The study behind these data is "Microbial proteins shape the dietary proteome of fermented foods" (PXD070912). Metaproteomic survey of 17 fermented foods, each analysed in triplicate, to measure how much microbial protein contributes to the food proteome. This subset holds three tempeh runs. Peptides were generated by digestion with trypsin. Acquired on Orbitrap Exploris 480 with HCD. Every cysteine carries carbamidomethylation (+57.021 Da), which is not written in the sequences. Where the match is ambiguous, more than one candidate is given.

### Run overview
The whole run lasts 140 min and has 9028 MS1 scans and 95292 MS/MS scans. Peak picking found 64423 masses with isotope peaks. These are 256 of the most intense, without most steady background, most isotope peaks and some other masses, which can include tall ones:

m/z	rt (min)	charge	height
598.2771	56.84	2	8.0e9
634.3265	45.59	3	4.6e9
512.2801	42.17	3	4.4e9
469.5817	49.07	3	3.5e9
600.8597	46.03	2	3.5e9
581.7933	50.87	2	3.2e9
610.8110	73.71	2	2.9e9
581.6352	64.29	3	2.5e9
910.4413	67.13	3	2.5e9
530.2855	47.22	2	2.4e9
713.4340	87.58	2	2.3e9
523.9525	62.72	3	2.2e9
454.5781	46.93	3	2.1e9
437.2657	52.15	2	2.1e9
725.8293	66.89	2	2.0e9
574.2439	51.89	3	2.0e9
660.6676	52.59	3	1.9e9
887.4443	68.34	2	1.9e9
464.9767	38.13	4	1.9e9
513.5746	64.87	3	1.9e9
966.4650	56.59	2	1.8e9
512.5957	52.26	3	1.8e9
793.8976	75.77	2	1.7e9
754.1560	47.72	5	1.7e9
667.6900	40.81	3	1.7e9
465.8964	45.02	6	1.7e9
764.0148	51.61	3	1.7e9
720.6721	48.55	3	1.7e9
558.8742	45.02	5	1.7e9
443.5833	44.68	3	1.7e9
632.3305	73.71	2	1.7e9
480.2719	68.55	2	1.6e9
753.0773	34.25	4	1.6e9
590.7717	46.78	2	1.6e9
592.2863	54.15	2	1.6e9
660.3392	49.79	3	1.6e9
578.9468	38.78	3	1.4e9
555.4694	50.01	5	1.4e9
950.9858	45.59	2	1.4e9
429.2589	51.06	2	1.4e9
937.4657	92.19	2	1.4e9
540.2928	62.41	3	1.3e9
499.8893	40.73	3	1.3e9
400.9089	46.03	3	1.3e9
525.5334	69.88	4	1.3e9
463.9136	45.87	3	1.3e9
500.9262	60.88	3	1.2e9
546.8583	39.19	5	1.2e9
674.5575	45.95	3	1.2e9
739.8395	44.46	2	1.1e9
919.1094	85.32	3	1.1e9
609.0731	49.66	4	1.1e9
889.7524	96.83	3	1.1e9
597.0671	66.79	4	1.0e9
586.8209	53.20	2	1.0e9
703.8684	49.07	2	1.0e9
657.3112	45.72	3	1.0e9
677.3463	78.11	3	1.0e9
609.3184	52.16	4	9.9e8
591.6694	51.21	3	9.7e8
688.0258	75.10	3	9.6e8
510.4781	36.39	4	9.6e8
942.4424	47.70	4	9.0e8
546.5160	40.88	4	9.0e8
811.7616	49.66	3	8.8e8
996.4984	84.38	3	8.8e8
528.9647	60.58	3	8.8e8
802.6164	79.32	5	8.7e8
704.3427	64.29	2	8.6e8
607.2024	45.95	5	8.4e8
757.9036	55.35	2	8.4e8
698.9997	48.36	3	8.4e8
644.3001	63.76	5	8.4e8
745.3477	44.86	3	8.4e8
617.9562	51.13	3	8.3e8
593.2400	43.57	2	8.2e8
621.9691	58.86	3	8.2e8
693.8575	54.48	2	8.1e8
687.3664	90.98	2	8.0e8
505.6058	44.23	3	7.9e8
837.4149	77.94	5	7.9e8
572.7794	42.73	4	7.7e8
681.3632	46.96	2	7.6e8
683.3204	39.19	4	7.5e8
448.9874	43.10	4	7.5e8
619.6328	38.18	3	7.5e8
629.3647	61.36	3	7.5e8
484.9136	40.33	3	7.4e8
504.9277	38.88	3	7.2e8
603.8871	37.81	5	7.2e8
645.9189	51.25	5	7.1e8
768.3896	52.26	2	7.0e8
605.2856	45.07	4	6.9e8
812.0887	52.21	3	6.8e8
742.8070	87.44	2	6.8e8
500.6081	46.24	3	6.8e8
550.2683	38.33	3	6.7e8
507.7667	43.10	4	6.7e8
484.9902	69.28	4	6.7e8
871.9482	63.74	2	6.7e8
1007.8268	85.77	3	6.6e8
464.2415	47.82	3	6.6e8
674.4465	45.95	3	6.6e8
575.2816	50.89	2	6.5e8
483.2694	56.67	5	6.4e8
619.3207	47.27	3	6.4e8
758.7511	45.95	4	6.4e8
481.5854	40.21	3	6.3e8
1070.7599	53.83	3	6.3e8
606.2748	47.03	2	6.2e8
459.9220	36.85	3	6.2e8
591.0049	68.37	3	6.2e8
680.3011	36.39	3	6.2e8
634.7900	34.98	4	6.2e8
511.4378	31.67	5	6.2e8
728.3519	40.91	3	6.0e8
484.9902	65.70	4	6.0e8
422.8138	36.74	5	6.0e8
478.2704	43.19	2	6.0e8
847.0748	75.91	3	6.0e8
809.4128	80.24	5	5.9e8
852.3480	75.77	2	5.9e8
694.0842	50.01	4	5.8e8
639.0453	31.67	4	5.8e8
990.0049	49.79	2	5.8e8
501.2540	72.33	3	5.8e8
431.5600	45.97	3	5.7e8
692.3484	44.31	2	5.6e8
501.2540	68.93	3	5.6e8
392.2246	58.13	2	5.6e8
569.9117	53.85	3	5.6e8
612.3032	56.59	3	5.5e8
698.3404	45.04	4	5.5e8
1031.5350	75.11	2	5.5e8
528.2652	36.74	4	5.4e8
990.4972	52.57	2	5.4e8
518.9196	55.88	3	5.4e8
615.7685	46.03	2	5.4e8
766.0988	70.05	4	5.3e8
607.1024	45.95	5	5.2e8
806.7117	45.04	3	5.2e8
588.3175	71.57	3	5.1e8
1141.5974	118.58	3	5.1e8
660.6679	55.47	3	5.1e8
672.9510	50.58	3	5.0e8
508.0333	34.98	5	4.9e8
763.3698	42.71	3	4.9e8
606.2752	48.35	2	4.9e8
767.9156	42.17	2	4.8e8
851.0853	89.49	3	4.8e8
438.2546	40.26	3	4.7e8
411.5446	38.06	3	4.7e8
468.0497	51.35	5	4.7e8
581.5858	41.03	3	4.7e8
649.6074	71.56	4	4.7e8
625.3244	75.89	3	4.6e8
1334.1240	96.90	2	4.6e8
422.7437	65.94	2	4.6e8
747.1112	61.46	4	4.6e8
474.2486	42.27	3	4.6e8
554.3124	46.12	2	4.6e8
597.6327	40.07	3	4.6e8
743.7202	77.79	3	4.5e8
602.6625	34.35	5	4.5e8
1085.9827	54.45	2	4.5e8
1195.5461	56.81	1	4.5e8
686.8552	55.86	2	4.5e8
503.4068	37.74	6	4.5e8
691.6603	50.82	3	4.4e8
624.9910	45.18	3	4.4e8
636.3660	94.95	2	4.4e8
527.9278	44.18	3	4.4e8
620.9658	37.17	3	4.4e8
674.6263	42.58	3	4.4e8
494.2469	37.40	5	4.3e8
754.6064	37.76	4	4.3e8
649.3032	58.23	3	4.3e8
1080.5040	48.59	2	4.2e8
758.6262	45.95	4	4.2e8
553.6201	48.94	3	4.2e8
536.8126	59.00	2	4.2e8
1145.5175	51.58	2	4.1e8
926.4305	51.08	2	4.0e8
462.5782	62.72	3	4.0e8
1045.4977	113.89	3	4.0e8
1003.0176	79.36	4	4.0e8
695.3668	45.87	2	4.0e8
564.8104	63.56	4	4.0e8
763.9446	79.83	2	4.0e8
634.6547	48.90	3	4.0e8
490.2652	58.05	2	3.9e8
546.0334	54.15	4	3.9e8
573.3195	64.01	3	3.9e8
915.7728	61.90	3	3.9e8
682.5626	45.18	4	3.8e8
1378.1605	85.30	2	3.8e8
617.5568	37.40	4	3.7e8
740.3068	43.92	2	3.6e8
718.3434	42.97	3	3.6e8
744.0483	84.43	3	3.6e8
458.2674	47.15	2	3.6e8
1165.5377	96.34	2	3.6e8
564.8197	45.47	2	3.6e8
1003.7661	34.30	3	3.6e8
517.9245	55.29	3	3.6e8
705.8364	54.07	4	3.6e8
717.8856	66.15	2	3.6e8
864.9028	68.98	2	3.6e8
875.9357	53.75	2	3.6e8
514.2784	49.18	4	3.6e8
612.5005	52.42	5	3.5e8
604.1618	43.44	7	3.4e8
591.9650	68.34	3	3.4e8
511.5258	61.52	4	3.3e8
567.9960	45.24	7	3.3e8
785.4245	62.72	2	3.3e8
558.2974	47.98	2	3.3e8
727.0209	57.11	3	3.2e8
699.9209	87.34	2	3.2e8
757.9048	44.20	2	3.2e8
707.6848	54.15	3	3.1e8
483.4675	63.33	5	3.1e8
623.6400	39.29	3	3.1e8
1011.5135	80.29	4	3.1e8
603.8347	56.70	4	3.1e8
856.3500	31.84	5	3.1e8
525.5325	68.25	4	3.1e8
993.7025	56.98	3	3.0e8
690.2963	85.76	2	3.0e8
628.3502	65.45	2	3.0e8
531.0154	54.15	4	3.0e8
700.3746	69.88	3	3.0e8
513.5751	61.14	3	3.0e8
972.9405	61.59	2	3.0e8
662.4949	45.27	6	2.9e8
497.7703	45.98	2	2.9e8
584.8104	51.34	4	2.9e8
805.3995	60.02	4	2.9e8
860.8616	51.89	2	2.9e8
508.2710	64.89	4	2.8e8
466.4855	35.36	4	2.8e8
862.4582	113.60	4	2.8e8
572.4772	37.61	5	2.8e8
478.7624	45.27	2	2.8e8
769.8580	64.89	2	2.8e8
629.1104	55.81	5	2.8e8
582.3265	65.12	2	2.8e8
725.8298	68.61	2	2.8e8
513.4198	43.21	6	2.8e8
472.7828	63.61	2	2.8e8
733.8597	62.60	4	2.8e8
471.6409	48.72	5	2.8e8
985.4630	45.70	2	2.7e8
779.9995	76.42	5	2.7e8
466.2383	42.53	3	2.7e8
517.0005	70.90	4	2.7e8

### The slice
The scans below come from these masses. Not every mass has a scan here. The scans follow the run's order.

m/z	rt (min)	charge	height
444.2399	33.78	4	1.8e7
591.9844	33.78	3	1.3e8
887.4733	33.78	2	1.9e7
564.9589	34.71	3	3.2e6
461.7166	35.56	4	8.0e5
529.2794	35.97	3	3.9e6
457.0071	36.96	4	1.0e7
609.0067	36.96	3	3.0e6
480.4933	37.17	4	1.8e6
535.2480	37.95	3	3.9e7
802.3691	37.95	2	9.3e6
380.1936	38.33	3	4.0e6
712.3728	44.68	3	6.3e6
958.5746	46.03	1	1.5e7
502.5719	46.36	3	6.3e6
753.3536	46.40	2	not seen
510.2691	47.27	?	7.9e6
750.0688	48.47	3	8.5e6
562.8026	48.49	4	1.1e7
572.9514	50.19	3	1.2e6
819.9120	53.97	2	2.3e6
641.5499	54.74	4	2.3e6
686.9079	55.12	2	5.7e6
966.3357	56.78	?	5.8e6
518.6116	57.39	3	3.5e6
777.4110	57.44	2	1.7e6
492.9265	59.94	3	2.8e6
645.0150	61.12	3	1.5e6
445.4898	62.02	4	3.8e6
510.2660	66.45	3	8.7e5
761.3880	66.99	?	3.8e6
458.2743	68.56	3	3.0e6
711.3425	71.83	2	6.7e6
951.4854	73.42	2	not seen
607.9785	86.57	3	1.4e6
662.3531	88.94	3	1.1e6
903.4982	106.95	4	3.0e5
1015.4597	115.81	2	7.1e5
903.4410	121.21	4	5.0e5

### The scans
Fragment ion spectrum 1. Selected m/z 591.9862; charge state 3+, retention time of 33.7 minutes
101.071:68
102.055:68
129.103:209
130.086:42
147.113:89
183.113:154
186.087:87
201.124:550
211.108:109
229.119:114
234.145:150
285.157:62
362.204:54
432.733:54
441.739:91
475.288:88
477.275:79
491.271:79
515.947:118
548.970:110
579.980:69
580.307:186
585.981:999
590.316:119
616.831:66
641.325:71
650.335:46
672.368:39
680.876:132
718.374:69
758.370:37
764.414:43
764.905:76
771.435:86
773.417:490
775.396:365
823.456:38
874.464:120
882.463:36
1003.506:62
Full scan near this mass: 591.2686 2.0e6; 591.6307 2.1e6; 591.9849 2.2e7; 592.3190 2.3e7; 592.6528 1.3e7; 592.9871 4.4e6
Peaks accounted for:
| m/z | ion |
|---|---|
| 147.113 | y1 |
| 234.145 | y2 |
| 362.204 | y3 |
| 475.288 | y4 |
| 590.316 | y5 |
| 718.374 | y6 |
| 775.396 | y7 |
| 874.464 | y8 |
| 1003.506 | y9 |
| 616.831 | y11++ |
| 680.876 | y12++ |
| 773.417 | y14++ |
| 515.947 | y14+++ |
| 548.970 | y15+++ |
| 229.119 | b2 |
| 771.435 | b7 |
| 650.335 | b12++ |
| 129.103 | y1-H2O |
| 130.086 | y1-NH3 |
| 758.370 | y7-NH3 |
| 672.368 | y12-NH3++ |
| 764.414 | y14-H2O++ |
| 764.905 | y14-NH3++ |
| 211.108 | b2-H2O |
| 882.463 | b8-H2O |
| 441.739 | b8-H2O++ |
| 491.271 | b9-H2O++ |
| 641.325 | b12-H2O++ |
| 102.055 | a1 |
| 201.124 | a2 |
| 585.981 | prec-H2O+++ |
| 186.087 | GQ internal |
| 285.157 | VGQ internal |
| 101.071 | Imm-Q |
Best match: EVGQKTKEVGQDIQSK (prob. 0.99)

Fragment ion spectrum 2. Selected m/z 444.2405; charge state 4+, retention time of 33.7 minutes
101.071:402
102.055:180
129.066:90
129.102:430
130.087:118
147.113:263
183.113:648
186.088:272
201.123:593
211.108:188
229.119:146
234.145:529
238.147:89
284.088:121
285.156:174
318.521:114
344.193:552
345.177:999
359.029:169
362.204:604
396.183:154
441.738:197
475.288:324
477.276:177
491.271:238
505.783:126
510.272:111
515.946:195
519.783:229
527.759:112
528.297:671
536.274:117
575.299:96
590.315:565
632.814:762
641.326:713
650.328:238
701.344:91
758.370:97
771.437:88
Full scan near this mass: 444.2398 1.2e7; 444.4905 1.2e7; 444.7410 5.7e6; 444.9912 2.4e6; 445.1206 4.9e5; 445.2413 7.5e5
The same neutral mass as scan 1, at another charge and at about the same time. Recurring here: that scan's b7, b12++, y1, y2, y3, y4, y5 and y14+++.
Peaks accounted for:
| m/z | ion |
|---|---|
| 147.113 | y1 |
| 234.145 | y2 |
| 362.204 | y3 |
| 475.288 | y4 |
| 238.147 | y4++ |
| 590.315 | y5 |
| 515.946 | y14+++ |
| 229.119 | b2 |
| 771.437 | b7 |
| 650.328 | b12++ |
| 129.102 | y1-H2O |
| 130.087 | y1-NH3 |
| 344.193 | y3-H2O |
| 345.177 | y3-NH3 |
| 701.344 | y6-NH3 |
| 758.370 | y7-NH3 |
| 211.108 | b2-H2O |
| 441.738 | b8-H2O++ |
| 491.271 | b9-H2O++ |
| 519.783 | b10-H2O++ |
| 641.326 | b12-H2O++ |
| 102.055 | a1 |
| 201.123 | a2 |
| 186.088 | GQ internal |
| 285.156 | VGQ internal |
| 101.071 | Imm-Q |
Best match: EVGQKTKEVGQDIQSK (prob. 0.90)

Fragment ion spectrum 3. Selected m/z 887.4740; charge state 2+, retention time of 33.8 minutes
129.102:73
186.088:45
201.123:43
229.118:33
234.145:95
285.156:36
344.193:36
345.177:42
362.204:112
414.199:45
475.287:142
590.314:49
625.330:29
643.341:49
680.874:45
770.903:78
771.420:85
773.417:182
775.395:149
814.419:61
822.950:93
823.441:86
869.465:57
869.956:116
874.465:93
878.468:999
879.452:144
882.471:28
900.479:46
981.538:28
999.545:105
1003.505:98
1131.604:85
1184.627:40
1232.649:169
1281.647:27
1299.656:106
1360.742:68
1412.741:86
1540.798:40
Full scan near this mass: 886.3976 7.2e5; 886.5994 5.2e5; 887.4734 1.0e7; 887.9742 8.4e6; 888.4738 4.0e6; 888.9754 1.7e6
Same neutral mass as scan 2, in a different charge state and at about the same time. Shared peaks include that scan's b2, y2, y3, y4 and y5.
Peaks accounted for:
| m/z | ion |
|---|---|
| 234.145 | y2 |
| 362.204 | y3 |
| 475.287 | y4 |
| 590.314 | y5 |
| 775.395 | y7 |
| 874.465 | y8 |
| 1003.505 | y9 |
| 1131.604 | y10 |
| 1232.649 | y11 |
| 1360.742 | y12 |
| 680.874 | y12++ |
| 773.417 | y14++ |
| 822.950 | y15++ |
| 229.118 | b2 |
| 414.199 | b4 |
| 643.341 | b6 |
| 900.479 | b8 |
| 999.545 | b9 |
| 1184.627 | b11 |
| 1299.656 | b12 |
| 1412.741 | b13 |
| 1540.798 | b14 |
| 770.903 | b14++ |
| 814.419 | b15++ |
| 129.102 | y1-H2O |
| 344.193 | y3-H2O |
| 345.177 | y3-NH3 |
| 625.330 | b6-H2O |
| 882.471 | b8-H2O |
| 981.538 | b9-H2O |
| 1281.647 | b12-H2O |
| 201.123 | a2 |
| 878.468 | prec-H2O++ |
| 186.088 | GQ internal |
| 285.156 | VGQ internal |
Best match: EVGQKTKEVGQDIQSK (prob. 0.99)

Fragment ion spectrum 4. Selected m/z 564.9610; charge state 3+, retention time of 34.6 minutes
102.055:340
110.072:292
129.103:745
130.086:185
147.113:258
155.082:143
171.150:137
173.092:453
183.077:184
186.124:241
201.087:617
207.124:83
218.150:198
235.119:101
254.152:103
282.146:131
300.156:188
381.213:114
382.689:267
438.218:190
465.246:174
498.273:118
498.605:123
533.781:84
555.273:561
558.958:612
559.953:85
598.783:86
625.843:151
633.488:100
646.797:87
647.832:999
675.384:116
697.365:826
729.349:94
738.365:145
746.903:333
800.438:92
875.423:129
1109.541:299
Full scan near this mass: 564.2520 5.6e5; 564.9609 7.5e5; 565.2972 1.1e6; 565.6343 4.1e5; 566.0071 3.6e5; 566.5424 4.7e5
Peaks accounted for:
| m/z | ion |
|---|---|
| 147.113 | y1 |
| 218.150 | y2 |
| 381.213 | y3 |
| 738.365 | y6 |
| 875.423 | y7 |
| 438.218 | y7++ |
| 1109.541 | y9 |
| 555.273 | y9++ |
| 647.832 | y11++ |
| 697.365 | y12++ |
| 465.246 | y12+++ |
| 746.903 | y13++ |
| 498.273 | y13+++ |
| 201.087 | b2 |
| 300.156 | b3 |
| 129.103 | y1-H2O |
| 130.086 | y1-NH3 |
| 183.077 | b2-H2O |
| 282.146 | b3-H2O |
| 800.438 | b8-H2O |
| 533.781 | b10-H2O++ |
| 598.783 | b11-NH3++ |
| 102.055 | a1 |
| 173.092 | a2 |
| 558.958 | prec-H2O+++ |
| 186.124 | GK internal |
| 207.124 | PH-CO internal |
| 235.119 | PH internal |
| 110.072 | Imm-H |
| 498.605 | y13+++ 13C |
Best match: EAVVGKPHHEEVYAK (prob. 0.99)

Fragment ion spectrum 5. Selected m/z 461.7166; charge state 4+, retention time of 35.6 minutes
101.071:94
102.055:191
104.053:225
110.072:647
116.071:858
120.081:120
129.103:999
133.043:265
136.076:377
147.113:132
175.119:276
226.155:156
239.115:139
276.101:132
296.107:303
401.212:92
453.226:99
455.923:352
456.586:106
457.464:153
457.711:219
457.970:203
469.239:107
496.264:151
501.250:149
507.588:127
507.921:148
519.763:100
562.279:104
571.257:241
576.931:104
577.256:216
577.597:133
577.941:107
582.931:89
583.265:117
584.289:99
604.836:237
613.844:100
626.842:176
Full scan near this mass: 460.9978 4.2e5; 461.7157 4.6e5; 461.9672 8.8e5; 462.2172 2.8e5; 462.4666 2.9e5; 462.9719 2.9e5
Peaks accounted for:
| m/z | ion |
|---|---|
| 116.071 | y1 |
| 276.101 | y2 |
| 501.250 | y4 |
| 469.239 | y8++ |
| 519.763 | y9++ |
| 507.588 | y13+++ |
| 576.931 | b14+++ |
| 133.043 | a1 |
| 296.107 | a2 |
| 457.464 | prec-NH3++++ |
| 226.155 | KP internal |
| 239.115 | TH internal |
| 104.053 | Imm-M |
| 110.072 | Imm-H |
| 136.076 | Imm-Y |
| 457.711 | prec-NH3++++ 13C |
| 507.921 | y13+++ 13C |
Best match: CYTHMITHGNKPKCP (prob. 0.90)

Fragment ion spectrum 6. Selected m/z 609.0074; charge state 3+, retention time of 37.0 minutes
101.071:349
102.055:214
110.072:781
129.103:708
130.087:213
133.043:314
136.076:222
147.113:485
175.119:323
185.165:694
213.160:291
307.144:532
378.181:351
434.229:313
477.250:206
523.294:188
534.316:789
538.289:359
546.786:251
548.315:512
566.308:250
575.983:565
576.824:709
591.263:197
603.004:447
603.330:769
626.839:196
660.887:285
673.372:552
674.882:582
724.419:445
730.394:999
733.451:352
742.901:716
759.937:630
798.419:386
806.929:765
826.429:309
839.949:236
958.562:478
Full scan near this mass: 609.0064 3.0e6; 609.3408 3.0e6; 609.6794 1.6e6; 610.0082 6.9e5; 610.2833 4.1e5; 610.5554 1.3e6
Peaks accounted for:
| m/z | ion |
|---|---|
| 147.113 | y1 |
| 307.144 | y2 |
| 378.181 | y3 |
| 477.250 | y4 |
| 673.372 | y6 |
| 730.394 | y7 |
| 434.229 | y8++ |
| 546.786 | y11++ |
| 742.901 | y14++ |
| 806.929 | y15++ |
| 538.289 | y15+++ |
| 575.983 | y16+++ |
| 213.160 | b2 |
| 733.451 | b6 |
| 958.562 | b9 |
| 548.315 | b10++ |
| 576.824 | b11++ |
| 674.882 | b13++ |
| 724.419 | b14++ |
| 759.937 | b15++ |
| 839.949 | b16++ |
| 129.103 | y1-H2O |
| 130.087 | y1-NH3 |
| 798.419 | y15-NH3++ |
| 185.165 | a2 |
| 603.004 | prec-H2O+++ |
| 603.330 | prec-NH3+++ |
| 101.071 | Imm-Q |
| 110.072 | Imm-H |
| 133.043 | Imm-C(cam) |
Best match: VLQHRVPAGHGPVVACK (prob. 0.99)

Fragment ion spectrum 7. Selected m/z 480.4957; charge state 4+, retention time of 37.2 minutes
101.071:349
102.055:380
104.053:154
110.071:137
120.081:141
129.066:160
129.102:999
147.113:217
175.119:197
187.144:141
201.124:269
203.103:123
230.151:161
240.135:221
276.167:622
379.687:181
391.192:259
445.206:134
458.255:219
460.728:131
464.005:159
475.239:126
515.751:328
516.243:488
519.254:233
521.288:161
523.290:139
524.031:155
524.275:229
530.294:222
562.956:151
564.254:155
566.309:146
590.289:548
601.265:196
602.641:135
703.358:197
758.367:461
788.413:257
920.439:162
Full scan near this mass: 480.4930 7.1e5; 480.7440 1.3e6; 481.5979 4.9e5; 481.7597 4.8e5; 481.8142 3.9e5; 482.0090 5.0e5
Peaks accounted for:
| m/z | ion |
|---|---|
| 147.113 | y1 |
| 530.294 | y10++ |
| 788.413 | y15++ |
| 445.206 | b4 |
| 758.367 | b15++ |
| 129.102 | y1-H2O |
| 521.288 | y10-H2O++ |
| 101.071 | Imm-Q |
| 102.055 | Imm-E |
| 104.053 | Imm-M |
Best match: TNQTMGNIGEKAQAAKEK (prob. 0.25) / TTP(ox)GGVAASMAAAATLNQNR selected as M+1 (prob. 0.10)

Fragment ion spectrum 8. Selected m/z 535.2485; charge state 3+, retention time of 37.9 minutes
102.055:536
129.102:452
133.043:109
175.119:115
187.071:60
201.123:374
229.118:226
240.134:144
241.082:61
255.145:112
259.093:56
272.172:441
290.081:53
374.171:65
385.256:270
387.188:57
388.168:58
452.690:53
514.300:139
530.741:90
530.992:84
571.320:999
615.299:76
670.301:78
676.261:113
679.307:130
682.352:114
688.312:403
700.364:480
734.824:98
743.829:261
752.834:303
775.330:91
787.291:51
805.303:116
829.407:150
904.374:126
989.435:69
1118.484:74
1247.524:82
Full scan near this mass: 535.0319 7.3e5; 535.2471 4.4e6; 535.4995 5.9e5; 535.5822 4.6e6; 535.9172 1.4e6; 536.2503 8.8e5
Peaks accounted for:
| m/z | ion |
|---|---|
| 175.119 | y1 |
| 272.172 | y2 |
| 385.256 | y3 |
| 514.300 | y4 |
| 571.320 | y5 |
| 700.364 | y6 |
| 829.407 | y7 |
| 989.435 | y8 |
| 1118.484 | y9 |
| 1247.524 | y10 |
| 688.312 | y11++ |
| 752.834 | y12++ |
| 229.118 | b2 |
| 615.299 | b5 |
| 775.330 | b6 |
| 388.168 | b6++ |
| 904.374 | b7 |
| 452.690 | b7++ |
| 255.145 | y2-NH3 |
| 682.352 | y6-H2O |
| 679.307 | y11-H2O++ |
| 743.829 | y12-H2O++ |
| 201.123 | a2 |
| 187.071 | EG internal |
| 241.082 | EE-H2O internal |
| 259.093 | EE internal |
| 290.081 | EC internal |
| 387.188 | EKE internal |
| 102.055 | Imm-E |
| 133.043 | Imm-C(cam) |
Best match: VEKEECEEGEIPR (prob. 0.99)

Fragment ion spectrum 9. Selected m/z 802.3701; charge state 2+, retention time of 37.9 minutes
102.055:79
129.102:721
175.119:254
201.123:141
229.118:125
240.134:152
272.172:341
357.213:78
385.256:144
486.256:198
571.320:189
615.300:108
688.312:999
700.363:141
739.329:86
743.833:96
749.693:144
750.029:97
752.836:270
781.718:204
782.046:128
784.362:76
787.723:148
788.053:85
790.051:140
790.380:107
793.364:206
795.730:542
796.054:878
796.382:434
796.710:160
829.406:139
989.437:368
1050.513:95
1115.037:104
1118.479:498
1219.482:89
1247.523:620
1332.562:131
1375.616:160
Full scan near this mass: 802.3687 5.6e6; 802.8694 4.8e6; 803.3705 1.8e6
Same neutral mass as scan 8, at another charge and at about the same time. Shared peaks include scan 8's y5, y6, y7, y8, y9, y10, y11++ and y12++.
Peaks accounted for:
| m/z | ion |
|---|---|
| 175.119 | y1 |
| 272.172 | y2 |
| 385.256 | y3 |
| 571.320 | y5 |
| 700.363 | y6 |
| 829.406 | y7 |
| 989.437 | y8 |
| 1118.479 | y9 |
| 1247.523 | y10 |
| 1375.616 | y11 |
| 688.312 | y11++ |
| 752.836 | y12++ |
| 229.118 | b2 |
| 357.213 | b3 |
| 486.256 | b4 |
| 615.300 | b5 |
| 1219.482 | b10 |
| 1332.562 | b11 |
| 743.833 | y12-H2O++ |
| 201.123 | a2 |
| 793.364 | prec-H2O++ |
| 102.055 | Imm-E |
Best match: VEKEECEEGEIPR (prob. 0.99)

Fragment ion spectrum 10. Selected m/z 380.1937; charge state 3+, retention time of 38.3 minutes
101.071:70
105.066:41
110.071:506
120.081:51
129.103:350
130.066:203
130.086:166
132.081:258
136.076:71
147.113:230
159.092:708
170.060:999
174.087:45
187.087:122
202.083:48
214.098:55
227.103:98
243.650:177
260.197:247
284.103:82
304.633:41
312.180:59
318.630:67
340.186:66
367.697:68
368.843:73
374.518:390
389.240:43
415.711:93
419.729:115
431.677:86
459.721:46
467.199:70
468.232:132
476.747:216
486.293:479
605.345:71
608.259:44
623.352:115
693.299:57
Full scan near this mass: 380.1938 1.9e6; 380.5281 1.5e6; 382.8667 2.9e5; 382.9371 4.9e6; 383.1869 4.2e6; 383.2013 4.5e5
Peaks accounted for:
| m/z | ion |
|---|---|
| 147.113 | y1 |
| 260.197 | y2 |
| 389.240 | y3 |
| 486.293 | y4 |
| 243.650 | y4++ |
| 623.352 | y5 |
| 312.180 | y5++ |
| 419.729 | y7++ |
| 476.747 | y8++ |
| 129.103 | y1-H2O |
| 130.086 | y1-NH3 |
| 605.345 | y5-H2O |
| 367.697 | y6-NH3++ |
| 468.232 | y8-NH3++ |
| 284.103 | b2-NH3 |
| 318.630 | b5-NH3++ |
| 431.677 | b7-NH3++ |
| 374.518 | prec-NH3+++ |
| 174.087 | NS-CO internal |
| 202.083 | NS internal |
| 227.103 | PE internal |
| 340.186 | PEL internal |
| 467.199 | NSQH internal |
| 101.071 | Imm-Q |
| 110.071 | Imm-H |
| 159.092 | Imm-W |
Best match: WNSQHPELK (prob. 0.99)

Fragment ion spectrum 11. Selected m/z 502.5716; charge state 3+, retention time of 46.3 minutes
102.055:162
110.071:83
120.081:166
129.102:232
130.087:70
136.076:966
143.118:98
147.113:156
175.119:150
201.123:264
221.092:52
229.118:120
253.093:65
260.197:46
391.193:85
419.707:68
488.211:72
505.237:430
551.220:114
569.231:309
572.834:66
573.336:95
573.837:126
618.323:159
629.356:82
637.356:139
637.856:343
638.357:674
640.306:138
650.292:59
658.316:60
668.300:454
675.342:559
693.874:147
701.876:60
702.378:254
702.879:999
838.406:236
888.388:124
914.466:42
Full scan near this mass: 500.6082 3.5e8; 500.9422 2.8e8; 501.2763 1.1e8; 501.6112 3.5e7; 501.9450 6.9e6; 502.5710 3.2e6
Peaks accounted for:
| m/z | ion |
|---|---|
| 175.119 | y1 |
| 391.193 | y3 |
| 505.237 | y4 |
| 618.323 | y5 |
| 675.342 | y6 |
| 838.406 | y7 |
| 419.707 | y7++ |
| 253.093 | b2 |
| 569.231 | b6 |
| 668.300 | b7 |
| 888.388 | b9 |
| 488.211 | y4-NH3 |
| 658.316 | y6-NH3 |
| 551.220 | b6-H2O |
| 650.292 | b7-H2O |
| 640.306 | a7 |
| 221.092 | YG internal |
| 110.071 | Imm-H |
| 136.076 | Imm-Y |
Best match: DHGTTGVYGLNTDR (prob. 0.99)

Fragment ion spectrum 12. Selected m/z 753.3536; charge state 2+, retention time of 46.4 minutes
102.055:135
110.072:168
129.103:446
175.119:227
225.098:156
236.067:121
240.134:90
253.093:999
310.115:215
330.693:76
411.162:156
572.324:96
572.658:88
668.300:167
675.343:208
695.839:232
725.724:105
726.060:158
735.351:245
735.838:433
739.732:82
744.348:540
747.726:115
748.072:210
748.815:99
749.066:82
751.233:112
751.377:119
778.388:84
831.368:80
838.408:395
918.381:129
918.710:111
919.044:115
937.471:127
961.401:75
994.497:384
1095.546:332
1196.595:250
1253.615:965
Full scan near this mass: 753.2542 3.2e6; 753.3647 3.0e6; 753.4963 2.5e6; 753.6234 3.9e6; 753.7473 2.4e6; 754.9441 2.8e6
The same neutral mass as scan 11, in a different charge state and at about the same time. The peaks in common include that scan's b2, b7, y1, y6 and y7.
Peaks accounted for:
| m/z | ion |
|---|---|
| 175.119 | y1 |
| 675.343 | y6 |
| 838.408 | y7 |
| 937.471 | y8 |
| 994.497 | y9 |
| 1095.546 | y10 |
| 1196.595 | y11 |
| 1253.615 | y12 |
| 695.839 | y13++ |
| 253.093 | b2 |
| 310.115 | b3 |
| 411.162 | b4 |
| 668.300 | b7 |
| 831.368 | b8 |
| 225.098 | a2 |
| 744.348 | prec-H2O++ |
| 110.072 | Imm-H |
Best match: DHGTTGVYGLNTDR (prob. 0.99)

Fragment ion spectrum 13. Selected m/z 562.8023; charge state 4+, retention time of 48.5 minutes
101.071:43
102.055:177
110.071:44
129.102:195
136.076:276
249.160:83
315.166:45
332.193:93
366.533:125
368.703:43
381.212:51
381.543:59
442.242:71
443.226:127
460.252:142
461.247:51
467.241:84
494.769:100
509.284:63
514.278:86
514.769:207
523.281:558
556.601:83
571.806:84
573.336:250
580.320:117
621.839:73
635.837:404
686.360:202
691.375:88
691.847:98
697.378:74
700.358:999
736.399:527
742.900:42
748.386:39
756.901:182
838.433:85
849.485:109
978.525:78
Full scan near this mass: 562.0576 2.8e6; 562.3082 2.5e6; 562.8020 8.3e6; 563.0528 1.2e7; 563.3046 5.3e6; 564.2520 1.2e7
Peaks accounted for:
| m/z | ion |
|---|---|
| 332.193 | y3 |
| 460.252 | y4 |
| 573.336 | y5 |
| 736.399 | y6 |
| 368.703 | y6++ |
| 849.485 | y7 |
| 978.525 | y8 |
| 494.769 | b8++ |
| 523.281 | b9++ |
| 571.806 | b10++ |
| 381.543 | b10+++ |
| 635.837 | b11++ |
| 700.358 | b12++ |
| 467.241 | b12+++ |
| 756.901 | b13++ |
| 838.433 | b14++ |
| 129.102 | y1-H2O |
| 315.166 | y3-NH3 |
| 442.242 | y4-H2O |
| 443.226 | y4-NH3 |
| 514.278 | b9-H2O++ |
| 514.769 | b9-NH3++ |
| 691.847 | b12-NH3++ |
| 748.386 | b13-NH3++ |
| 101.071 | Imm-Q |
| 102.055 | Imm-E |
| 136.076 | Imm-Y |
Best match: LRRPSYTNGPQEIYIQQGK (prob. 0.99)

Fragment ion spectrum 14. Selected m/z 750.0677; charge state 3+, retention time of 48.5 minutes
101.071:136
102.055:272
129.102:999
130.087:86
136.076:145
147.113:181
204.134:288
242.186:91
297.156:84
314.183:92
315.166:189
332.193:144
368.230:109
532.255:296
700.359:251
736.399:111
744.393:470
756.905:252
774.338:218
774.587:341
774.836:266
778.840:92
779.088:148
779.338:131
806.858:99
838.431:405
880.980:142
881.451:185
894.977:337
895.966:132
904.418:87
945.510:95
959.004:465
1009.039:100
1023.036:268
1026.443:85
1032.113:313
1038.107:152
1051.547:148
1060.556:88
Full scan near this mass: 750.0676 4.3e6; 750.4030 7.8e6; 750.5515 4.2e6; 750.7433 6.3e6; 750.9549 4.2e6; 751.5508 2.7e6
Same neutral mass as scan 13, at another charge and at about the same time. Recurring here: scan 13's b12++, b13++, b14++, y3 and y6.
Peaks accounted for:
| m/z | ion |
|---|---|
| 147.113 | y1 |
| 204.134 | y2 |
| 332.193 | y3 |
| 736.399 | y6 |
| 700.359 | b12++ |
| 756.905 | b13++ |
| 838.431 | b14++ |
| 894.977 | b15++ |
| 959.004 | b16++ |
| 1023.036 | b17++ |
| 1051.547 | b18++ |
| 129.102 | y1-H2O |
| 130.087 | y1-NH3 |
| 314.183 | y3-H2O |
| 315.166 | y3-NH3 |
| 744.393 | prec-NH3+++ |
| 101.071 | Imm-Q |
| 102.055 | Imm-E |
| 136.076 | Imm-Y |
Best match: LRRPSYTNGPQEIYIQQGK (prob. 0.90)

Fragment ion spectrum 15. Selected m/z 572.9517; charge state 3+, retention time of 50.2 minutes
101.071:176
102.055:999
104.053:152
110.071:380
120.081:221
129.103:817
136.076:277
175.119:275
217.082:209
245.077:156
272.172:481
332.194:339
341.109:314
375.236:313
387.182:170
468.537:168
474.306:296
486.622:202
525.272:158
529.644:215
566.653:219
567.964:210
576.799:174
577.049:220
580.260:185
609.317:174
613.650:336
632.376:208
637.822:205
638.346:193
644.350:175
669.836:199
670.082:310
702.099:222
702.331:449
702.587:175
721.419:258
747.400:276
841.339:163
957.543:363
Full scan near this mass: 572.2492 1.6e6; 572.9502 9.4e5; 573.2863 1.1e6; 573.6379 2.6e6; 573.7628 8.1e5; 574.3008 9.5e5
Peaks accounted for:
| m/z | ion |
|---|---|
| 175.119 | y1 |
| 375.236 | y3 |
| 474.306 | y4 |
| 632.376 | y6 |
| 747.400 | y7 |
| 957.543 | y9 |
| 644.350 | y12++ |
| 341.109 | b4-H2O |
| 102.055 | a1 |
Best match: EGGDASDKPIDSAVLSR (prob. 0.90)

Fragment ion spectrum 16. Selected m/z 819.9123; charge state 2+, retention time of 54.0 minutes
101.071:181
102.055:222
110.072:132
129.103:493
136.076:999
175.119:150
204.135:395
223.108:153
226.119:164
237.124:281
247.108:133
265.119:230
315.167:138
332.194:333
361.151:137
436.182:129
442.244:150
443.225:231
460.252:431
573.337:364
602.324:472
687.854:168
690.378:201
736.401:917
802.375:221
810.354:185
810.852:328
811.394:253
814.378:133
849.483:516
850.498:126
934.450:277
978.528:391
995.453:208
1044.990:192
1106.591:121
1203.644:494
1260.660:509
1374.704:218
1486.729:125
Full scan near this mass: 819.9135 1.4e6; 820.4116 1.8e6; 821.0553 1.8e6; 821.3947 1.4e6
Relative to scan 13, this peptide measures about 609.37 Da lighter. Recurring here: scan 13's y3, y4, y5, y6, y7 and y8.
Peaks accounted for:
| m/z | ion |
|---|---|
| 204.135 | y2 |
| 332.194 | y3 |
| 460.252 | y4 |
| 573.337 | y5 |
| 736.401 | y6 |
| 849.483 | y7 |
| 978.528 | y8 |
| 1106.591 | y9 |
| 1203.644 | y10 |
| 602.324 | y10++ |
| 1260.660 | y11 |
| 1374.704 | y12 |
| 687.854 | y12++ |
| 265.119 | b2 |
| 436.182 | b4 |
| 129.103 | y1-H2O |
| 315.167 | y3-NH3 |
| 442.244 | y4-H2O |
| 443.225 | y4-NH3 |
| 247.108 | b2-H2O |
| 361.151 | b3-H2O |
| 237.124 | a2 |
| 811.394 | prec-NH3++ |
| 226.119 | PQ internal |
| 101.071 | Imm-Q |
| 102.055 | Imm-E |
| 136.076 | Imm-Y |
Best match: YTNGPQEIYIQQGK (prob. 0.99)

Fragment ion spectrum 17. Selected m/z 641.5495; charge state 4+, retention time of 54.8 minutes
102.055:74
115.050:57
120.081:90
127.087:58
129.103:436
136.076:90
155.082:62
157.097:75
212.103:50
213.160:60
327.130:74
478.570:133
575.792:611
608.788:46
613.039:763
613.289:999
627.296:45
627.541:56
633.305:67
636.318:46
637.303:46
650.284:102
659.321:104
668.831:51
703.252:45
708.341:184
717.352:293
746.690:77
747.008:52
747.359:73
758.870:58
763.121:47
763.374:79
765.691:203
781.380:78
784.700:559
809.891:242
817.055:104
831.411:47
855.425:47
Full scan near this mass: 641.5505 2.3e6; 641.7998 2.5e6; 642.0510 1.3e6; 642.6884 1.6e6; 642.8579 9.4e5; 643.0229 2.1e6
Peaks accounted for:
| m/z | ion |
|---|---|
| 831.411 | y9 |
| 575.792 | y11++ |
| 633.305 | y12++ |
| 668.831 | y13++ |
| 717.352 | y14++ |
| 478.570 | y14+++ |
| 781.380 | y16++ |
| 809.891 | y17++ |
| 659.321 | y21+++ |
| 708.341 | y22+++ |
| 746.690 | y23+++ |
| 765.691 | y24+++ |
| 784.700 | y25+++ |
| 817.055 | y26+++ |
| 613.039 | y26++++ |
| 627.296 | y27++++ |
| 115.050 | b2 |
| 212.103 | b3 |
| 127.087 | GP-CO internal |
| 155.082 | GP internal |
| 327.130 | PGGD internal |
| 120.081 | Imm-F |
| 136.076 | Imm-Y |
| 613.289 | y26++++ 13C |
| 627.541 | y27++++ 13C |
Best match: GGPGGDFGGDKGGAPADYRPSFGGPGGR (prob. 0.90)

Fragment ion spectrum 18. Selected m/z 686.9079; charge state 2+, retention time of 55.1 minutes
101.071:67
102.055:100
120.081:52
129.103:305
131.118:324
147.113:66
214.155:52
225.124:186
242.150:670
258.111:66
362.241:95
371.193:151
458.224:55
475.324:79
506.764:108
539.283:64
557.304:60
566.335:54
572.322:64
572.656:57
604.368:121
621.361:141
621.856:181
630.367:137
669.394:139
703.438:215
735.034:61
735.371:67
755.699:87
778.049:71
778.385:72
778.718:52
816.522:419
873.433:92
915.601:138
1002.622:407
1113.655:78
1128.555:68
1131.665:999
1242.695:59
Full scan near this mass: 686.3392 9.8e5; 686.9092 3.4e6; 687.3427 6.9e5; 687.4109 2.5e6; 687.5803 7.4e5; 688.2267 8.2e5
Peaks accounted for:
| m/z | ion |
|---|---|
| 147.113 | y1 |
| 362.241 | y3 |
| 475.324 | y4 |
| 604.368 | y5 |
| 703.438 | y6 |
| 816.522 | y7 |
| 1002.622 | y9 |
| 1131.665 | y10 |
| 566.335 | y10++ |
| 630.367 | y11++ |
| 242.150 | b2 |
| 371.193 | b3 |
| 458.224 | b4 |
| 129.103 | y1-H2O |
| 1113.655 | y10-H2O |
| 1242.695 | y11-NH3 |
| 621.361 | y11-H2O++ |
| 621.856 | y11-NH3++ |
| 225.124 | b2-NH3 |
| 539.283 | b5-H2O |
| 214.155 | a2 |
| 258.111 | QE internal |
| 101.071 | Imm-Q |
| 102.055 | Imm-E |
Best match: LQESVIVEISKK (prob. 0.99)

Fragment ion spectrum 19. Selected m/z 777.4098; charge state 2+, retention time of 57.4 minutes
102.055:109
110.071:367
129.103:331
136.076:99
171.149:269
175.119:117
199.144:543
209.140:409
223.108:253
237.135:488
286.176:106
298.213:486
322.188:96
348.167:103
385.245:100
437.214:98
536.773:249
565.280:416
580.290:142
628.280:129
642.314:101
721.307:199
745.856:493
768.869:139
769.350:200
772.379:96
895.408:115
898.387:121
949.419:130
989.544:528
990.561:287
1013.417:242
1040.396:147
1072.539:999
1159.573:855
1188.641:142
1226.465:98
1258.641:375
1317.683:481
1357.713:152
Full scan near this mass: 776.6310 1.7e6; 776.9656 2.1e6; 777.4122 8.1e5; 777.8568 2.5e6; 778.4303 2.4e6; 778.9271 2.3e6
Peaks accounted for:
| m/z | ion |
|---|---|
| 322.188 | y2 |
| 989.544 | y9 |
| 1188.641 | y11 |
| 1317.683 | y12 |
| 237.135 | b2 |
| 437.214 | b4 |
| 565.280 | b5 |
| 348.167 | b3-H2O |
| 209.140 | a2 |
| 286.176 | ITA internal |
| 385.245 | AVIT internal |
| 102.055 | Imm-E |
| 110.071 | Imm-H |
Best match: HVEAQPAVITADRF (prob. 0.90)

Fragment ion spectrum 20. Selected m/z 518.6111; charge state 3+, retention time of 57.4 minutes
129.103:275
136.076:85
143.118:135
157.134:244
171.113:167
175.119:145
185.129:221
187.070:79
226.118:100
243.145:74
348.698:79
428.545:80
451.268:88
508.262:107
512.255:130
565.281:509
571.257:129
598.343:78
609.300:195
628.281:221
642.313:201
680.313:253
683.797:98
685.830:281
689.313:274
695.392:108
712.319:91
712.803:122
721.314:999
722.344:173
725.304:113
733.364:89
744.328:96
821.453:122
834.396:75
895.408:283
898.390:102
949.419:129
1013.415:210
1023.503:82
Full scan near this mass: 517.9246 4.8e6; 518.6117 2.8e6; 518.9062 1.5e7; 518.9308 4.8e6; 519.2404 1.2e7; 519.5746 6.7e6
Peaks accounted for:
| m/z | ion |
|---|---|
| 609.300 | y5 |
| 821.453 | y7 |
| 565.281 | b5 |
| 733.364 | b7 |
Best match: HVEAQPAVITADRF (prob. 0.60)

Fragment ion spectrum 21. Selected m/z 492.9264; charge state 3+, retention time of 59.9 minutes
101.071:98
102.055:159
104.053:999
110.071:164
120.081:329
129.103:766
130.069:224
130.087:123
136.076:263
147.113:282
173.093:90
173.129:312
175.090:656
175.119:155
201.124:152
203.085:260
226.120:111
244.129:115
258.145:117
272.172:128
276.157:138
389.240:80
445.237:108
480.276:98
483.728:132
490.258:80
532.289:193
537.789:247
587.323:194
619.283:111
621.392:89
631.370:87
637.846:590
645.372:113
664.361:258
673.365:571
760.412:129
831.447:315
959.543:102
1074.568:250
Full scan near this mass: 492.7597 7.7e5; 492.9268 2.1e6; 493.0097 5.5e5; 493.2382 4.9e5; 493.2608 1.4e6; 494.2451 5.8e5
Peaks accounted for:
| m/z | ion |
|---|---|
| 147.113 | y1 |
| 276.157 | y2 |
| 389.240 | y3 |
| 631.370 | y5 |
| 760.412 | y6 |
| 831.447 | y7 |
| 959.543 | y8 |
| 480.276 | y8++ |
| 1074.568 | y9 |
| 537.789 | y9++ |
| 587.323 | y10++ |
| 637.846 | y11++ |
| 673.365 | y12++ |
| 203.085 | b2 |
| 129.103 | y1-H2O |
| 130.087 | y1-NH3 |
| 258.145 | y2-H2O |
| 130.069 | y2-NH3++ |
| 664.361 | y12-H2O++ |
| 175.090 | a2 |
| 173.093 | AT internal |
| 173.129 | TV-CO internal |
| 201.124 | TV internal |
| 244.129 | DK internal |
| 102.055 | Imm-E |
| 104.053 | Imm-M |
Best match: MATVDKAEELLEK (prob. 0.99)

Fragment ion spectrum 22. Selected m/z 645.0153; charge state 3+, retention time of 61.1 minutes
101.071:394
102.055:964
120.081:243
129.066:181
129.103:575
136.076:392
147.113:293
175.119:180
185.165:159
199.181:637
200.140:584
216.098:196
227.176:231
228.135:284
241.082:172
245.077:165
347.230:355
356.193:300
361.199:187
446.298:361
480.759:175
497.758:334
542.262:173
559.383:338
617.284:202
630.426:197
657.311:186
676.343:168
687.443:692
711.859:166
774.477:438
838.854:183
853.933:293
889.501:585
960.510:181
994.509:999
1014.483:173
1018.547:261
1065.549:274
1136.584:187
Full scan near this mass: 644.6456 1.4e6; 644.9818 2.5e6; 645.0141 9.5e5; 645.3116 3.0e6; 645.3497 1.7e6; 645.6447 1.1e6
Peaks accounted for:
| m/z | ion |
|---|---|
| 175.119 | y1 |
| 994.509 | y9 |
| 497.758 | y9++ |
| 1065.549 | y10 |
| 1136.584 | y11 |
| 676.343 | y14++ |
| 711.859 | y15++ |
| 853.933 | y19++ |
| 227.176 | b2 |
| 199.181 | a2 |
| 216.098 | ASG internal |
Best match: ILGGGLASGAAAPSDVHNLGR (prob. 0.45) / ILGGGLASGAAAPSDVHNIGR (prob. 0.45)
I/L variants: identical fragment masses.
Apparently also in the isolation window: NLQGENEEEDSGAIVTVK, 3+, precursor 644.65. Ions: y1 147.113, b2 228.135, y3 347.230, b3 356.193, y4 446.298, b5 542.262, y5 559.383, y7 687.443, y8 774.477, y9 889.501, y10 1018.547

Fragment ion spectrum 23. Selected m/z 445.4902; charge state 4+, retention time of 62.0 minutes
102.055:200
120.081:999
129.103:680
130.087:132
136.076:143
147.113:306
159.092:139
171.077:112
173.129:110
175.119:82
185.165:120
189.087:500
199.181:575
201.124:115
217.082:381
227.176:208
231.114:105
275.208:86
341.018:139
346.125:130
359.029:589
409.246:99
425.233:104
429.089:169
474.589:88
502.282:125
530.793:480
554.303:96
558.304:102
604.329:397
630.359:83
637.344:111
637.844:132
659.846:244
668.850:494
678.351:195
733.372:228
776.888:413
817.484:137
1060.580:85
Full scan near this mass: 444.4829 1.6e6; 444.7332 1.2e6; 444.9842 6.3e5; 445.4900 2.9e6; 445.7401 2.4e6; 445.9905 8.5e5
Peaks accounted for:
| m/z | ion |
|---|---|
| 147.113 | y1 |
| 275.208 | y2 |
| 817.484 | y7 |
| 409.246 | y7++ |
| 502.282 | y8++ |
| 1060.580 | y9 |
| 530.793 | y9++ |
| 604.329 | y10++ |
| 668.850 | y11++ |
| 733.372 | y12++ |
| 776.888 | y13++ |
| 227.176 | b2 |
| 129.103 | y1-H2O |
| 130.087 | y1-NH3 |
| 659.846 | y11-H2O++ |
| 199.181 | a2 |
| 173.129 | LS-CO internal |
| 189.087 | SE-CO internal |
| 201.124 | LS internal |
| 217.082 | SE internal |
| 346.125 | SEE internal |
| 102.055 | Imm-E |
| 120.081 | Imm-F |
| 159.092 | Imm-W |
Best match: ILSEEFGWDKDLAKK (prob. 0.99)

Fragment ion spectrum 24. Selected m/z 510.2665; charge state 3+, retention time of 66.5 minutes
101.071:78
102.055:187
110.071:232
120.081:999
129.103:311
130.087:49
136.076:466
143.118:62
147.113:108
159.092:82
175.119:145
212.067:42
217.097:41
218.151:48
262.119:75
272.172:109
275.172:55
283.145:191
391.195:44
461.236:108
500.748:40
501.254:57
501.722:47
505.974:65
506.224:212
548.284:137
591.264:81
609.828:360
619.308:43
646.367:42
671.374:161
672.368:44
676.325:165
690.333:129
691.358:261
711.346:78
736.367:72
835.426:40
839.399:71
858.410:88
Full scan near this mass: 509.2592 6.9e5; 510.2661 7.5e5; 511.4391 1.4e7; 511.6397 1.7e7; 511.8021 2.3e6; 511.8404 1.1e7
Peaks accounted for:
| m/z | ion |
|---|---|
| 147.113 | y1 |
| 218.151 | y2 |
| 275.172 | y3 |
| 461.236 | y5 |
| 671.374 | y7 |
| 609.828 | y11++ |
| 691.358 | y12++ |
| 858.410 | b6 |
| 129.103 | y1-H2O |
| 130.087 | y1-NH3 |
| 283.145 | a2 |
| 548.284 | YRID internal |
| 102.055 | Imm-E |
| 120.081 | Imm-F |
| 136.076 | Imm-Y |
Best match: FYYRIDPLGEGAK (prob. 0.99)

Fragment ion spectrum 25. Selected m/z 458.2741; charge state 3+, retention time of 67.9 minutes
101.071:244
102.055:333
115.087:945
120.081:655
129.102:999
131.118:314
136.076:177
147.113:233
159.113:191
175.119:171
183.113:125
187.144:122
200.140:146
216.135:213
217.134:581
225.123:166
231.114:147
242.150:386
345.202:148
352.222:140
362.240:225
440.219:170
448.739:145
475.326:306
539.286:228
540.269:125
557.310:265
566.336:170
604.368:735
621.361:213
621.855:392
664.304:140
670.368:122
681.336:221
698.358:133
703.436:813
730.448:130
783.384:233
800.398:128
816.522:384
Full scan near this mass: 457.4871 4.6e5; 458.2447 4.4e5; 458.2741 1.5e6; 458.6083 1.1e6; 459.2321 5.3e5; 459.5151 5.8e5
The same neutral mass as scan 18, in a different charge state, but 13 min later. Recurring here: that scan's b2, y1, y3, y4, y5, y6, y7 and y10++.
Peaks accounted for:
| m/z | ion |
|---|---|
| 147.113 | y1 |
| 362.240 | y3 |
| 475.326 | y4 |
| 604.368 | y5 |
| 703.436 | y6 |
| 352.222 | y6++ |
| 816.522 | y7 |
| 566.336 | y10++ |
| 242.150 | b2 |
| 129.102 | y1-H2O |
| 621.361 | y11-H2O++ |
| 621.855 | y11-NH3++ |
| 225.123 | b2-NH3 |
| 440.219 | b4-H2O |
| 539.286 | b5-H2O |
| 540.269 | b5-NH3 |
| 216.135 | SK internal |
| 101.071 | Imm-Q |
| 102.055 | Imm-E |
Best match: LQESVIVEISKK (prob. 0.99)

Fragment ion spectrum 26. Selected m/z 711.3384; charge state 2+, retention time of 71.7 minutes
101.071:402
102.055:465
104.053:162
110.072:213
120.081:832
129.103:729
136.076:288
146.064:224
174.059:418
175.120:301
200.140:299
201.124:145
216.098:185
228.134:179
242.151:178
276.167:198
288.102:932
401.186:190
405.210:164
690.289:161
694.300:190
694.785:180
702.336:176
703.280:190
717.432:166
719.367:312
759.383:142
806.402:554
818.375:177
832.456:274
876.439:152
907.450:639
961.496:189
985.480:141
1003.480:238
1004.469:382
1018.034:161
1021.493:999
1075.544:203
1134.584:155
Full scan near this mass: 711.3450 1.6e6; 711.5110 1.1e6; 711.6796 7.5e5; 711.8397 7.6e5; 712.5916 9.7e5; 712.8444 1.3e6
Peaks accounted for:
| m/z | ion |
|---|---|
| 175.120 | y1 |
| 276.167 | y2 |
| 405.210 | y3 |
| 719.367 | y6 |
| 806.402 | y7 |
| 907.450 | y8 |
| 1021.493 | y9 |
| 1134.584 | y10 |
| 174.059 | b1 |
| 288.102 | b2 |
| 401.186 | b3 |
| 1003.480 | y9-H2O |
| 1004.469 | y9-NH3 |
| 146.064 | a1 |
| 702.336 | prec-H2O++ |
| 200.140 | NL-CO internal |
| 216.098 | NT internal |
| 228.134 | NL internal |
| 102.055 | Imm-E |
| 104.053 | Imm-M |
Best match: (ac)-MNLNTSSNLETR (prob. 0.99)
Apparently also in the isolation window: QGQHQQQEEEGGSVLSGFSKHFLAQSFNTNEDTAEKLR, 6+, precursor 711.18. Ions: y6 717.432, y7 832.456, y8 961.496, y9 1075.544

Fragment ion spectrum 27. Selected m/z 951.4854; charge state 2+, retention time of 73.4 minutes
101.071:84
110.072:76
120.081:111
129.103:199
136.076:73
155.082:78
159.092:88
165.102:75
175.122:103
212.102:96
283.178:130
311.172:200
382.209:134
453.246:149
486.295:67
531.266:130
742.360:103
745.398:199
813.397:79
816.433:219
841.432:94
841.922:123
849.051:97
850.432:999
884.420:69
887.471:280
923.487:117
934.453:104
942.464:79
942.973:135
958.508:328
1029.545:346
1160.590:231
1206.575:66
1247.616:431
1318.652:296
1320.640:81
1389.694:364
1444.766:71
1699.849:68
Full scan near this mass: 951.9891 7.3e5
Peaks accounted for:
| m/z | ion |
|---|---|
| 175.122 | y1 |
| 531.266 | y4 |
| 745.398 | y6 |
| 816.433 | y7 |
| 887.471 | y8 |
| 958.508 | y9 |
| 1029.545 | y10 |
| 1160.590 | y11 |
| 1247.616 | y12 |
| 1318.652 | y13 |
| 1389.694 | y14 |
| 1699.849 | y18 |
| 850.432 | y18++ |
| 841.432 | y18-H2O++ |
| 841.922 | y18-NH3++ |
| 942.464 | prec-H2O++ |
| 942.973 | prec-NH3++ |
| 155.082 | PG internal |
| 212.102 | PGG internal |
| 311.172 | PGGV internal |
| 382.209 | PGGVA internal |
| 453.246 | PGGVAA internal |
| 101.071 | Imm-Q |
Best match: TTPGGVAASMAAAATLNQNR (prob. 0.99)

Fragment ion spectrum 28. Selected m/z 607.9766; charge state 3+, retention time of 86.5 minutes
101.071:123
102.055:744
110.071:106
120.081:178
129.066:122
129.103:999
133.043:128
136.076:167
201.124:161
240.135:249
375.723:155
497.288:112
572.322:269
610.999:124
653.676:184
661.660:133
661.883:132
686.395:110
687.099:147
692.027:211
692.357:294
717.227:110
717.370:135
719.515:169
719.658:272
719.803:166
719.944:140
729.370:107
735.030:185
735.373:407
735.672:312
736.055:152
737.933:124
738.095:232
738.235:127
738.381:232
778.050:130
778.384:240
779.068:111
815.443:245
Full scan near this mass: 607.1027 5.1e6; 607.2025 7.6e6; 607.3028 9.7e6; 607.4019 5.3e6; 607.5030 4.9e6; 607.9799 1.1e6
Peaks accounted for:
| m/z | ion |
|---|---|
| 686.395 | y6 |
| 815.443 | y7 |
| 572.322 | y10++ |
| 129.103 | y1-H2O |
| 729.370 | y13-NH3++ |
| 101.071 | Imm-Q |
| 102.055 | Imm-E |
| 110.071 | Imm-H |
| 120.081 | Imm-F |
| 136.076 | Imm-Y |
Best match: SPYPFSQTVEAFAHLK (prob. 0.60)

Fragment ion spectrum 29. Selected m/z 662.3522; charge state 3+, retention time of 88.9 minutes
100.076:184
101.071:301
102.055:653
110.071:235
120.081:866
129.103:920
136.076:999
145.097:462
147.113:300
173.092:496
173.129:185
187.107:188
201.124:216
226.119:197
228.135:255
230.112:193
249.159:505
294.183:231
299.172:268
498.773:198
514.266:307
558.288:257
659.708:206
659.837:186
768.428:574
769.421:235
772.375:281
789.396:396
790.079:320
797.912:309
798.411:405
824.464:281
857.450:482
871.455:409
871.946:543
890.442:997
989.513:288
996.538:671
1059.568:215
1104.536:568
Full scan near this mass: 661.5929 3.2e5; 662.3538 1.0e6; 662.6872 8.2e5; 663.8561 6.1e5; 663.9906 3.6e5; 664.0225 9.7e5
Peaks accounted for:
| m/z | ion |
|---|---|
| 147.113 | y1 |
| 294.183 | y2 |
| 514.266 | y4 |
| 789.396 | y6 |
| 890.442 | y7 |
| 989.513 | y8 |
| 1104.536 | y9 |
| 871.455 | y15++ |
| 173.092 | b2 |
| 558.288 | b6 |
| 768.428 | b8 |
| 996.538 | b10 |
| 498.773 | b10++ |
| 129.103 | y1-H2O |
| 772.375 | y6-NH3 |
| 226.119 | b3-H2O |
| 145.097 | a2 |
| 173.129 | VT-CO internal |
| 201.124 | VT internal |
| 230.112 | TQ internal |
| 101.071 | Imm-Q |
| 120.081 | Imm-F |
| 136.076 | Imm-Y |
Best match: ATADKAPLLDVTQFGYFK (prob. 0.99)

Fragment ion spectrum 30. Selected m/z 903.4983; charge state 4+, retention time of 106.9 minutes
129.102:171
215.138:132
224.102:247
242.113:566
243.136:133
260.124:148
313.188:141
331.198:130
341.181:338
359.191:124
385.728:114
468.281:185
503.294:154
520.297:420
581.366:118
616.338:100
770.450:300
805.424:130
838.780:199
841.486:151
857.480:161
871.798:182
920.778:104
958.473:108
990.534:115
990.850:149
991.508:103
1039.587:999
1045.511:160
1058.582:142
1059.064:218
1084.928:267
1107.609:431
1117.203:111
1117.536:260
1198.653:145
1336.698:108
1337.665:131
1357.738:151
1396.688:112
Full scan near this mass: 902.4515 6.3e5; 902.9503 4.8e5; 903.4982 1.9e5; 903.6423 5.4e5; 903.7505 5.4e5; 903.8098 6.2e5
Peaks accounted for: none
Best match: unknown

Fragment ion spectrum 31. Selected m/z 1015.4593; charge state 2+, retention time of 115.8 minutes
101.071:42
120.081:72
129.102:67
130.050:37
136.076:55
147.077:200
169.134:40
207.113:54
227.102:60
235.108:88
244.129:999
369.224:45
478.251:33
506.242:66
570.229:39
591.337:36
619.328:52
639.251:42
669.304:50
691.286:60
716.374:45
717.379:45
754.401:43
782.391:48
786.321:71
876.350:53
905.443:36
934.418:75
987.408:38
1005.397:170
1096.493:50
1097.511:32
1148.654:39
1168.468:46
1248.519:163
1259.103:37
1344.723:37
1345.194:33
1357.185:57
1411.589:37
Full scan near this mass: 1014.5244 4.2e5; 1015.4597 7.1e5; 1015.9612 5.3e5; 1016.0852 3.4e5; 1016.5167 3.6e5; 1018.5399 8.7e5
Peaks accounted for:
| m/z | ion |
|---|---|
| 147.077 | y1 |
| 244.129 | y2 |
| 934.418 | y8 |
| 1248.519 | y11 |
| 1411.589 | y12 |
| 506.242 | b5 |
| 619.328 | b6 |
| 782.391 | b7 |
| 1096.493 | b10 |
| 130.050 | y1-NH3 |
| 227.102 | y2-NH3 |
| 478.251 | a5 |
| 591.337 | a6 |
| 754.401 | a7 |
| 101.071 | Imm-Q |
| 120.081 | Imm-F |
| 136.076 | Imm-Y |
Best match: GIFGMIYPGCPSTFEEPQ (prob. 0.90)

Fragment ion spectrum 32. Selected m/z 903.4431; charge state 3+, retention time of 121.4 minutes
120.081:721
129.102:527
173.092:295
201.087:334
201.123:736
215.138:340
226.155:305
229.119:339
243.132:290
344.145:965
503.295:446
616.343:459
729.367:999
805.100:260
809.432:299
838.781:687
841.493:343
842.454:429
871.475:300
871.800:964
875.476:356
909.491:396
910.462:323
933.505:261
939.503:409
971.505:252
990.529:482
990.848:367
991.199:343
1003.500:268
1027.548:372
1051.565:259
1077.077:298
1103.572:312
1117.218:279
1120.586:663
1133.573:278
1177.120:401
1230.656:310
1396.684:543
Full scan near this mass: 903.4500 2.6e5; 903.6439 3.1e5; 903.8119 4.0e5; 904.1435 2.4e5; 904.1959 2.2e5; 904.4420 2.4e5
Peaks accounted for:
| m/z | ion |
|---|---|
| 729.367 | y6 |
| 842.454 | y7 |
| 1230.656 | y11 |
| 1003.500 | y18++ |
| 1133.573 | y20++ |
| 229.119 | b2 |
| 344.145 | b3 |
| 1103.572 | b10 |
| 129.102 | y1-H2O |
| 971.505 | y8-H2O |
| 201.123 | a2 |
| 120.081 | Imm-F |
Best match: DLDVFLSVVDMN(deam)EGALFLPHFNSK (prob. 0.80)

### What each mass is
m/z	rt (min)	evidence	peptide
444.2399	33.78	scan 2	EVGQKTKEVGQDIQSK
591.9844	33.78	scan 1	EVGQKTKEVGQDIQSK
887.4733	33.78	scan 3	EVGQKTKEVGQDIQSK
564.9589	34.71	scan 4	EAVVGKPHHEEVYAK
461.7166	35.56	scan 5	CYTHMITHGNKPKCP
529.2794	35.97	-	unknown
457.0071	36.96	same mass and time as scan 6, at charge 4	VLQHRVPAGHGPVVACK
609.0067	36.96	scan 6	VLQHRVPAGHGPVVACK
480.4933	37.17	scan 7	TNQTMGNIGEKAQAAKEK (only a guess)
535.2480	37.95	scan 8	VEKEECEEGEIPR
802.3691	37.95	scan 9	VEKEECEEGEIPR
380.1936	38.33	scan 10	WNSQHPELK
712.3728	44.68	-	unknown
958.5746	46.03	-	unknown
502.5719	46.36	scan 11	DHGTTGVYGLNTDR
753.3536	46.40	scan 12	DHGTTGVYGLNTDR
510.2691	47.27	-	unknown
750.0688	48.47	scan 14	LRRPSYTNGPQEIYIQQGK
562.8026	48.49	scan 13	LRRPSYTNGPQEIYIQQGK
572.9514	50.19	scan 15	EGGDASDKPIDSAVLSR
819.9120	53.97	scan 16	YTNGPQEIYIQQGK
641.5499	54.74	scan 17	GGPGGDFGGDKGGAPADYRPSFGGPGGR
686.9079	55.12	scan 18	LQESVIVEISKK
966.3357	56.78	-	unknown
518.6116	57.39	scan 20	HVEAQPAVITADRF (uncertain)
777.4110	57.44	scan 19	HVEAQPAVITADRF
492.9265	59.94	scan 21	MATVDKAEELLEK
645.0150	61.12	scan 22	ILGGGLASGAAAPSDVHNLGR (I or L uncertain)
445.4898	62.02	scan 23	ILSEEFGWDKDLAKK
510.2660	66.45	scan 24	FYYRIDPLGEGAK
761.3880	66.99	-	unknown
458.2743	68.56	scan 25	LQESVIVEISKK
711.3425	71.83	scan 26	(ac)-MNLNTSSNLETR
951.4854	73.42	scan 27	TTPGGVAASMAAAATLNQNR
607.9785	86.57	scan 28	SPYPFSQTVEAFAHLK (uncertain)
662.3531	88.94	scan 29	ATADKAPLLDVTQFGYFK
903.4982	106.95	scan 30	unknown
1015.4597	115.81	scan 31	GIFGMIYPGCPSTFEEPQ
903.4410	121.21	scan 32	DLDVFLSVVDMN(deam)EGALFLPHFNSK (uncertain)